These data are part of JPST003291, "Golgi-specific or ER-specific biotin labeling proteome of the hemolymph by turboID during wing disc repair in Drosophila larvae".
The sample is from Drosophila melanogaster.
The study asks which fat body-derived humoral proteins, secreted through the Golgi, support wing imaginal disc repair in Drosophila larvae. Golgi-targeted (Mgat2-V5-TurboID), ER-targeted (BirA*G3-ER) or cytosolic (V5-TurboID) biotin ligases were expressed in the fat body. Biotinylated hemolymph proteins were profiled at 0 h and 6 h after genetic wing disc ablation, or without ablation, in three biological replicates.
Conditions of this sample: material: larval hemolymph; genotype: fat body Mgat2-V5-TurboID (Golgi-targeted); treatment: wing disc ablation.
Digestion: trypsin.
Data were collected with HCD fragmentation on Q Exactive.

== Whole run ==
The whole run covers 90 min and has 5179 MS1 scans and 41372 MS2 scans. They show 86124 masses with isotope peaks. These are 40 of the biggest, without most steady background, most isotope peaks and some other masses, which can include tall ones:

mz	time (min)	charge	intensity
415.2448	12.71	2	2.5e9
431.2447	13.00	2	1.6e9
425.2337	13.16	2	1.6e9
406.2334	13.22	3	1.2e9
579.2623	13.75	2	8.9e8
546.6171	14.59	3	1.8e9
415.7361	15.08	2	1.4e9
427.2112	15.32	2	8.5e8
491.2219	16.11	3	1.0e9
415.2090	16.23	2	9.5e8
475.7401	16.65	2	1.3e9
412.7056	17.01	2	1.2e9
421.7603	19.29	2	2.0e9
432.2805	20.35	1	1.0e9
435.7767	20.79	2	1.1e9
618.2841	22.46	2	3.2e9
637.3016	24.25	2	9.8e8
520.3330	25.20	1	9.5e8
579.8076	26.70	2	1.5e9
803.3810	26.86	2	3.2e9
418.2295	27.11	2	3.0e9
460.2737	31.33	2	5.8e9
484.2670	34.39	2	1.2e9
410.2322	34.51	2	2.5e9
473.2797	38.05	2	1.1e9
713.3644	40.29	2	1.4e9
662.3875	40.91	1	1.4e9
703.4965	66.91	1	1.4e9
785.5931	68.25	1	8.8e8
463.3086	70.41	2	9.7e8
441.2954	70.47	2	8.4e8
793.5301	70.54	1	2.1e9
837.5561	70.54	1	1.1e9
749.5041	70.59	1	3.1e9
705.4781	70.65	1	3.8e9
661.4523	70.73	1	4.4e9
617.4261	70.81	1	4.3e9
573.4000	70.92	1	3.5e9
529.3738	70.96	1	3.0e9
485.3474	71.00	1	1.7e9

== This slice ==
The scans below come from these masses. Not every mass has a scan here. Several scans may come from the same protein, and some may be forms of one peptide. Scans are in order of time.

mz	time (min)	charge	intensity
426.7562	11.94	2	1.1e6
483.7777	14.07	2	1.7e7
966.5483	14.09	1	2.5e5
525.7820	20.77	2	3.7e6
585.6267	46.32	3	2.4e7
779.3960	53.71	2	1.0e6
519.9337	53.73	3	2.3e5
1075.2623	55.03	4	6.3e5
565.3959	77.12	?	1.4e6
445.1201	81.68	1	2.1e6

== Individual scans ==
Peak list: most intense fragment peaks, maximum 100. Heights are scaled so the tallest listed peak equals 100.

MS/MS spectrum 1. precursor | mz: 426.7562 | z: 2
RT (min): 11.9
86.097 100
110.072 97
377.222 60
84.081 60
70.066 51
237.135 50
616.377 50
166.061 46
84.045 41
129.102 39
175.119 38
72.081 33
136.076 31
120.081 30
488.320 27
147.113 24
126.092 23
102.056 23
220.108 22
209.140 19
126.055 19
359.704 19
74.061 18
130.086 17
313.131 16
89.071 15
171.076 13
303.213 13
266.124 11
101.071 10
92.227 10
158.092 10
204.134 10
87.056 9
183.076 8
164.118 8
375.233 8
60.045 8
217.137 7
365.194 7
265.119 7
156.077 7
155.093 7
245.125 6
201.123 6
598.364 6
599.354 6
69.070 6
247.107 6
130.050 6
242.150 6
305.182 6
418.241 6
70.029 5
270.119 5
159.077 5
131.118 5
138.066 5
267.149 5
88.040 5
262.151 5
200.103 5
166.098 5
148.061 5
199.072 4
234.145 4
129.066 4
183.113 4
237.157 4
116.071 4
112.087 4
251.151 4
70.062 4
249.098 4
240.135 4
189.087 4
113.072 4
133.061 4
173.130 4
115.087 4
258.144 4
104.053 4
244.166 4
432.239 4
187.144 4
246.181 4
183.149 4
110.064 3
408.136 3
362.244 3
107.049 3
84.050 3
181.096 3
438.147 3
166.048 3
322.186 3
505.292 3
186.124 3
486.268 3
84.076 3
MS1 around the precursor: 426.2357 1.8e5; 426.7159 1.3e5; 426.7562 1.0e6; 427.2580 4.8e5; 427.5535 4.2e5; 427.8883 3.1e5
What each peak is:
ion	m/z
immonium S	60.05
immonium V	72.08
immonium Q-NH3	84.05
immonium L/I	86.10
immonium Q	101.07
immonium H	110.07
immonium R-NH3	112.09
y1-NH3	158.09
y1	175.12
a2	209.14
b2	237.14
y2-NH3	245.13
y2	262.15
b3	365.19
y3	375.23
y6 2+	377.22
parent-NH3 2+	418.24
y4	488.32
y5-H2O	598.36
y5-NH3	599.35
y5	616.38
Sequence: VHQLLSR (almost certain, 99%)
Source protein: Larval serum protein 1 alpha chain (Lsp1alpha, P11995) (or a close relative)

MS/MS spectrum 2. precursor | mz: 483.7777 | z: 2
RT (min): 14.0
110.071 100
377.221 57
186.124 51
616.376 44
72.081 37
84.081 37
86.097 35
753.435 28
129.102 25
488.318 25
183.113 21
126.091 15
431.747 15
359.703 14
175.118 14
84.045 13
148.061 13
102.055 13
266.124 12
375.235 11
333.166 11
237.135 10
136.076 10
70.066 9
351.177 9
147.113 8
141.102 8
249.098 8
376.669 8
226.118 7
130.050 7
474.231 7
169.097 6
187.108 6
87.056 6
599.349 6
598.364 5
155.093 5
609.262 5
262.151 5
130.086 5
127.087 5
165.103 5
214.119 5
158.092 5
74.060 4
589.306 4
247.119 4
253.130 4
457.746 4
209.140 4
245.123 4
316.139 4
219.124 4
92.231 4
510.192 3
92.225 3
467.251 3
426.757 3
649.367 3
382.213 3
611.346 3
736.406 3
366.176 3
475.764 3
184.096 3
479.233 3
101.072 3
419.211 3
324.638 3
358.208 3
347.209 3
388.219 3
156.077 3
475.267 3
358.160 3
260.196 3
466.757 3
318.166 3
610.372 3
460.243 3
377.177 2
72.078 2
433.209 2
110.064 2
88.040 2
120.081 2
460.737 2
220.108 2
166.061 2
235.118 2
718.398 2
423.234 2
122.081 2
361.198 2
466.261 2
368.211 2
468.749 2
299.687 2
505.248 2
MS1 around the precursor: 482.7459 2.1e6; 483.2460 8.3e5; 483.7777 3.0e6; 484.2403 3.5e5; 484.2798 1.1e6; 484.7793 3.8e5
Relative to scan 1, the neutral mass is about 114.04 Da heavier. The peaks in common include scan 1's y1, y2, y3, y4, y5 and y6 2+. Shifted by that mass: scan 1's b2 to 351.18 (b3 here), b3 to 479.23 (b4 here).
What each peak is:
ion	m/z
immonium V	72.08
immonium Q-NH3	84.05
immonium L/I	86.10
a1	87.06
immonium Q	101.07
immonium H	110.07
y1-NH3	158.09
y1	175.12
a2	186.12
internal VH-CO	209.14
b2	214.12
internal VH	237.14
y2-NH3	245.12
y2	262.15
internal HQ	266.12
y5-H2O 2+	299.69
b3-H2O	333.17
b3	351.18
y3-NH3	358.21
y3	375.24
y6 2+	377.22
y7 2+	426.76
parent-NH3 2+	475.27
parent-NH3 2+ iso1	475.76
b4	479.23
y4	488.32
y5-H2O	598.36
y5-NH3	599.35
y5	616.38
y6-NH3	736.41
y6	753.44
Sequence: NVHQLLSR (almost certain, 99%)
Source protein: Larval serum protein 1 alpha chain (Lsp1alpha, P11995) (or a close relative)

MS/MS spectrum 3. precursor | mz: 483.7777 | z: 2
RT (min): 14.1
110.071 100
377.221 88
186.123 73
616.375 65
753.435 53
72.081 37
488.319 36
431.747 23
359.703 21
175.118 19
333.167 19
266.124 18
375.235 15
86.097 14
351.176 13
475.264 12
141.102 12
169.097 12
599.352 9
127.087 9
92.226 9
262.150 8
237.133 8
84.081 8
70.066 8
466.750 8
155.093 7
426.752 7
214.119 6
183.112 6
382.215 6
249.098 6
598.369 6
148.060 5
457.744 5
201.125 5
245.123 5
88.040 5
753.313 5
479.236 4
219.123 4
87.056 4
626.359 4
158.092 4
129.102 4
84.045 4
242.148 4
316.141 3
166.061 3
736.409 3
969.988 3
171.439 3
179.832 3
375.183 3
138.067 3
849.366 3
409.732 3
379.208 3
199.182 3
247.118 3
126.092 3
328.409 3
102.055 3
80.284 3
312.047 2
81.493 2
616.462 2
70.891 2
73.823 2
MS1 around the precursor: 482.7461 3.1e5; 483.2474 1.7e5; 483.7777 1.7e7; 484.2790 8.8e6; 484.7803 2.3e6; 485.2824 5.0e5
Same precursor as scan 2 and at about the same time. Shared peaks include that scan's y1, y2, y3, y4, y5, y6, y6 2+ and y7 2+.
What each peak is:
ion	m/z
immonium V	72.08
immonium Q-NH3	84.05
immonium L/I	86.10
a1	87.06
immonium H	110.07
y1-NH3	158.09
y1	175.12
internal LS-H2O	183.11
a2	186.12
internal LS	201.13
b2	214.12
internal VH	237.13
internal QL	242.15
y2-NH3	245.12
y2	262.15
internal HQ	266.12
b3-H2O	333.17
b3	351.18
y3	375.24
y6 2+	377.22
internal HQL	379.21
y7 2+	426.75
parent-NH3 2+	475.26
b4	479.24
y4	488.32
y5-H2O	598.37
y5-NH3	599.35
y5	616.38
y6-NH3	736.41
y6	753.44
Sequence: NVHQLLSR (almost certain, 99%)
Source protein: Larval serum protein 1 alpha chain (Lsp1alpha, P11995) (or a close relative)

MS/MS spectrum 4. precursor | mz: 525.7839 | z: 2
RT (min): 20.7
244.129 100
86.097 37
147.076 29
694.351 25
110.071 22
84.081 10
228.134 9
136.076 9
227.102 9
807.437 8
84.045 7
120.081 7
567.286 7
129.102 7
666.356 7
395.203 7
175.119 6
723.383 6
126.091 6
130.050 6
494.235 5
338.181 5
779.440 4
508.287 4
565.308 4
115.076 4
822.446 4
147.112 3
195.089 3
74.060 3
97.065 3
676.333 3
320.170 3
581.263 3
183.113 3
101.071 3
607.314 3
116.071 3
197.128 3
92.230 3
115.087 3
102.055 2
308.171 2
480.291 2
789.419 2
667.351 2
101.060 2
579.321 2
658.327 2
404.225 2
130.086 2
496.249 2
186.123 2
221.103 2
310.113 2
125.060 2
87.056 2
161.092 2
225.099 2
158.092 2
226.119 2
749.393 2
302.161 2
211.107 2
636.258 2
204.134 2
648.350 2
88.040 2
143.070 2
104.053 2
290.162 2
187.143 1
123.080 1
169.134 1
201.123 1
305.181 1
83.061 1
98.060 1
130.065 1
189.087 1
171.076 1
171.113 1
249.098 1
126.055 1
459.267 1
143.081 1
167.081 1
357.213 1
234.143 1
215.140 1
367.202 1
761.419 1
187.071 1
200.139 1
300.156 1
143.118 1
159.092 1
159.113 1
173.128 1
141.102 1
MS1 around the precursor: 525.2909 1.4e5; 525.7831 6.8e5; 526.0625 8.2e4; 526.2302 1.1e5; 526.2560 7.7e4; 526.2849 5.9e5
What each peak is:
ion	m/z
immonium E-H2O	84.05
immonium L/I	86.10
immonium Q	101.07
immonium E	102.06
immonium H	110.07
y1-NH3	130.05
internal GL-CO	143.12
y1	147.08
internal GL	171.11
a2	173.13
b2-H2O	183.11
internal GE	187.07
internal HG	195.09
b2	201.12
internal SH	225.10
y2-H2O	226.12
y2-NH3	227.10
internal GLG	228.13
y2	244.13
internal LGE	300.16
internal HGL	308.17
b3-H2O	320.17
b3	338.18
y3	357.21
b4	395.20
b8 2+	404.23
a5	480.29
b5	508.29
b6	565.31
a7	666.36
b7-H2O	676.33
b7	694.35
a8	779.44
b8-H2O	789.42
b8	807.44
Sequence: LSHGLGEIPQ (almost certain, 99%)
Source protein: Larval serum protein 1 alpha chain (Lsp1alpha, P11995)

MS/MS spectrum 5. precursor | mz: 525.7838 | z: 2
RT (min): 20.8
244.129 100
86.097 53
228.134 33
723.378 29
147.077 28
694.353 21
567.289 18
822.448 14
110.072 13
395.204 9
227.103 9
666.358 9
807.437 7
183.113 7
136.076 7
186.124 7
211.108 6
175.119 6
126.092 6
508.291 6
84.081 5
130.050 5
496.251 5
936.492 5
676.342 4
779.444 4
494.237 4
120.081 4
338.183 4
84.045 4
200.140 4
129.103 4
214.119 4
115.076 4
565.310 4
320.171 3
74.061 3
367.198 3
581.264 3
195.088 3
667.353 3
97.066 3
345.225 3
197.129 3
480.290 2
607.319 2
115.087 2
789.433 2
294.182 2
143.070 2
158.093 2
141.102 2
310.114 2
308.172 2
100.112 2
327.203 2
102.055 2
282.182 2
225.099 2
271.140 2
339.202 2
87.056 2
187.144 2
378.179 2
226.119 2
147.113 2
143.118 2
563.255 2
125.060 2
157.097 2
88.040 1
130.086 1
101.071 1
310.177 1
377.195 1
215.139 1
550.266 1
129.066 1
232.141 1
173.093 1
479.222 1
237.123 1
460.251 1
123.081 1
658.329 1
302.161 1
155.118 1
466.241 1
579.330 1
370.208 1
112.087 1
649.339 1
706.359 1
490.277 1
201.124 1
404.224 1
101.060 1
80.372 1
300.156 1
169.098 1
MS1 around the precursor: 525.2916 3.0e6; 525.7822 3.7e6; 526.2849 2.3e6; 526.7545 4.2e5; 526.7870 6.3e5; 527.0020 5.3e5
Same precursor as scan 4 and at about the same time. Recurring here: scan 4's b4, b5, b6, b7, b8, b8 2+, y1 and y2.
What each peak is:
ion	m/z
immonium E-H2O	84.05
immonium L/I	86.10
immonium Q	101.07
immonium E	102.06
immonium H	110.07
y1-H2O	129.07
y1-NH3	130.05
y1	147.08
b2-H2O	183.11
internal HG	195.09
b2	201.12
internal SH	225.10
y2-H2O	226.12
y2-NH3	227.10
internal GLG	228.13
y2	244.13
internal LGE	300.16
internal HGL	308.17
b3-H2O	320.17
b3	338.18
y3-H2O	339.20
b4-H2O	377.20
b4	395.20
b8 2+	404.22
b5-H2O	490.28
b5	508.29
b6	565.31
a7	666.36
b7-H2O	676.34
b7	694.35
a8	779.44
b8-H2O	789.43
b8	807.44
Sequence: LSHGLGEIPQ (almost certain, 99%)
Source protein: Larval serum protein 1 alpha chain (Lsp1alpha, P11995)

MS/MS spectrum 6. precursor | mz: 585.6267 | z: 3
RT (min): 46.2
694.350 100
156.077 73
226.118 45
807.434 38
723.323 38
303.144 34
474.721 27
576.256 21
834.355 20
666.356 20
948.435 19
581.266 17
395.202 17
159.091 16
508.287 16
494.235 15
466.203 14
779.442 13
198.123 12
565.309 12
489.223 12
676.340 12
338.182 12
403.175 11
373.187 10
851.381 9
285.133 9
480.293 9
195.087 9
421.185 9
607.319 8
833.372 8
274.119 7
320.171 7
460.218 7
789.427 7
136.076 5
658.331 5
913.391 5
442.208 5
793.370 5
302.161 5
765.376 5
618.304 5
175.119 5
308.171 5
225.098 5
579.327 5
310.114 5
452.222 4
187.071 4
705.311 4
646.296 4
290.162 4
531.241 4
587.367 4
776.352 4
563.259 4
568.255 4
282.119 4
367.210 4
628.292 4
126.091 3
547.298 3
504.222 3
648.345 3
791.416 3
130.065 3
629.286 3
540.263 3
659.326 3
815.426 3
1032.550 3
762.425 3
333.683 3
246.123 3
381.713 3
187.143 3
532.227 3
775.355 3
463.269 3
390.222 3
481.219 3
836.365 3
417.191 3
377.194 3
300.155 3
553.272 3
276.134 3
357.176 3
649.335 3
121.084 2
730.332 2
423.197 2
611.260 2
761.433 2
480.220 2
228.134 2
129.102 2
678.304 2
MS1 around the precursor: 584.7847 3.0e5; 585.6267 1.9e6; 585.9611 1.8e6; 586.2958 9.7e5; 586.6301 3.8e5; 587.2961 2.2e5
Against scan 4, the neutral mass is about 704.31 Da heavier. Recurring here: that scan's b3, b4, b5, b6, b7 and b8. Moved by the same mass: that scan's y1 to 851.38 (y6 here), y2 to 948.44 (y7 here).
What each peak is:
ion	m/z
y1	156.08
immonium W	159.09
internal GE	187.07
internal HG	195.09
internal PQ-CO	198.12
internal SH	225.10
internal PQ	226.12
internal GLG	228.13
internal SW-CO	246.12
internal SW	274.12
internal QF	276.13
internal SHG	282.12
y2-H2O	285.13
internal LGE	300.16
y2	303.14
internal HGL	308.17
b3-H2O	320.17
b3	338.18
internal GLGE	357.18
a4	367.21
internal PQF	373.19
b4-H2O	377.19
b4	395.20
internal FSW-H2O	403.18
y6-H2O 2+	417.19
internal FSW	421.19
internal PQFS	460.22
y7-NH3 2+	466.20
y7 2+	474.72
a5	480.29
y3	489.22
b5	508.29
b6-H2O	547.30
b6	565.31
internal FSWF	568.26
y4	576.26
internal PQFSW	646.30
a7	666.36
b7-H2O	676.34
b7	694.35
y5-H2O	705.31
y5	723.32
a8	779.44
b8-H2O	789.43
internal PQFSWF	793.37
b8	807.43
y6-H2O	833.37
y6-NH3	834.36
y6	851.38
y7	948.44
b10	1032.55
Sequence: LSHGLGEIPQFSWFH (almost certain, 99%)
Source protein: Larval serum protein 1 alpha chain (Lsp1alpha, P11995)

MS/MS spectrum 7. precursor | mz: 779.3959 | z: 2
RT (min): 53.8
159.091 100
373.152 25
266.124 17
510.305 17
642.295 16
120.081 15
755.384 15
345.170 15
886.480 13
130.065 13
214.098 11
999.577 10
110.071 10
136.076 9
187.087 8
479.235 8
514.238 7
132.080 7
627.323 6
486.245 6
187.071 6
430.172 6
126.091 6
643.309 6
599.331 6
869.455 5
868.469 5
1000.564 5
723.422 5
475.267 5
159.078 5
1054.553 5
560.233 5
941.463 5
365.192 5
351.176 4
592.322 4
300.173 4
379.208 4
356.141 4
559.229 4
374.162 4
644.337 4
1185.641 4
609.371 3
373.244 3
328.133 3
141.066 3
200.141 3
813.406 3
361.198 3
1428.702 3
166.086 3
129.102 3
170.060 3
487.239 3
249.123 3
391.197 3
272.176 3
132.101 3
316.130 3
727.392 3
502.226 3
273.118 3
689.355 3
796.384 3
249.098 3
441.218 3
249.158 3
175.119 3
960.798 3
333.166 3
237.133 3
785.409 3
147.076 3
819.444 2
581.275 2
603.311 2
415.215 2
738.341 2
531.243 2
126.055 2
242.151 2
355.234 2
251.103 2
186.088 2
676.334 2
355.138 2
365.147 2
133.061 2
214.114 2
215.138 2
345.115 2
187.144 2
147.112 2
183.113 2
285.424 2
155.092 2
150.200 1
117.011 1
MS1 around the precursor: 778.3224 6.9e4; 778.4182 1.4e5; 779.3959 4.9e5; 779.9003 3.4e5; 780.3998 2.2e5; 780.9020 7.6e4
What each peak is:
ion	m/z
immonium H	110.07
y1	132.10
immonium Y	136.08
a2	159.08
immonium W	159.09
b2	187.07
internal NVH	351.18
b3-H2O	355.14
y3-H2O	355.23
internal VHQ	365.19
b3	373.15
y3	373.24
internal HQL	379.21
internal LYN	391.20
internal NVHQ	479.24
y4	510.31
internal YNVH	514.24
b4	559.23
y5	609.37
y6	723.42
y7-NH3	869.46
y7	886.48
y8	999.58
y9	1185.64
Sequence: GEWWLYNVHQLL (almost certain, 99%)
Source protein: Larval serum protein 1 alpha chain (Lsp1alpha, P11995) (or a close relative)

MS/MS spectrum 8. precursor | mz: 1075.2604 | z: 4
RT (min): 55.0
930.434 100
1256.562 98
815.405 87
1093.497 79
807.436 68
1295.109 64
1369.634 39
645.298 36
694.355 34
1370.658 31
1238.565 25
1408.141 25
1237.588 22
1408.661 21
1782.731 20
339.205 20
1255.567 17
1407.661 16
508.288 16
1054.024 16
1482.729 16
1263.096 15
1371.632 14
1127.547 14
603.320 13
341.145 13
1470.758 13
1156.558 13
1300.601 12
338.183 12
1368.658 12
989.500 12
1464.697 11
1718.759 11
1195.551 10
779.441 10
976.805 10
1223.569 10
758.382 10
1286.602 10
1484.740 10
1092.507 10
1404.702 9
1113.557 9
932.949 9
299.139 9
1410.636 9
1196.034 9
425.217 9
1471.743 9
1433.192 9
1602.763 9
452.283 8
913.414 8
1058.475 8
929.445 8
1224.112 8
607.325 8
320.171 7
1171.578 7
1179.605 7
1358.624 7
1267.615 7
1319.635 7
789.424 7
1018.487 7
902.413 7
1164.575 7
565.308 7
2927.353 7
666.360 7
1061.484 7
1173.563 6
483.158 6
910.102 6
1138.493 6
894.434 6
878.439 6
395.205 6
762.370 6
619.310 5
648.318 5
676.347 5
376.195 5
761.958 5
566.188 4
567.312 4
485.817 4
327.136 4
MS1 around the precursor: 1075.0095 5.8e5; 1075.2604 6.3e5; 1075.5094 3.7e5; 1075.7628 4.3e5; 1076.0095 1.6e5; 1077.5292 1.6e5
What each peak is:
ion	m/z
internal YY-CO	299.14
b3-H2O	320.17
internal YY	327.14
b3	338.18
internal IPQ	339.21
internal DPQ	341.15
b4	395.21
y3	425.22
internal M(ox)GYD	483.16
b5	508.29
b6	565.31
y5	645.30
a7	666.36
b7-H2O	676.35
b7	694.36
y6	758.38
a8	779.44
b8-H2O	789.42
b8	807.44
y7	815.41
y8-NH3	913.41
y8	930.43
b16 2+	932.95
b17 2+	989.50
b18 2+	1054.02
y9	1093.50
b19 2+	1127.55
b11	1179.61
b21 2+	1237.59
y10-H2O	1238.57
y10	1256.56
b22-NH3 2+	1286.60
b22 2+	1295.11
y11	1369.63
b24 2+	1407.66
y12-H2O	1464.70
y12	1482.73
b25	2927.35
Sequence: LSHGLGEIPQFSWFHQIEM(ox)GYDPQLIYYN(deam)GIGYSYR with an M+2 precursor (highly likely, 90%)
Source protein: Larval serum protein 1 alpha chain (Lsp1alpha, P11995)

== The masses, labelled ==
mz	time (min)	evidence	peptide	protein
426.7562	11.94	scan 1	VHQLLSR	Lsp1alpha (or a close relative)
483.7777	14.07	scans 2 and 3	NVHQLLSR	Lsp1alpha (or a close relative)
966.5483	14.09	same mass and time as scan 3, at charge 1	NVHQLLSR	Lsp1alpha (or a close relative)
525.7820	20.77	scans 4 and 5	LSHGLGEIPQ	Lsp1alpha
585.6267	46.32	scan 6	LSHGLGEIPQFSWFH	Lsp1alpha
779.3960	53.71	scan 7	GEWWLYNVHQLL	Lsp1alpha (or a close relative)
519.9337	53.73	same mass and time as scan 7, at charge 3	GEWWLYNVHQLL	Lsp1alpha (or a close relative)
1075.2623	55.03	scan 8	LSHGLGEIPQFSWFHQIEM(ox)GYDPQLIYYN(deam)GIGYSYR with an M+2 precursor	Lsp1alpha
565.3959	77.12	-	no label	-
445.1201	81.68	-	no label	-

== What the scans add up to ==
- Scans 1, 2, 3, 4, 5, 6, 7 and 8: 6 peptides of Larval serum protein 1 alpha chain (Lsp1alpha, P11995). These scans cover residues 351-364 and 370-405 of its 816 residues. 3 of the peptides could also come from a close relative.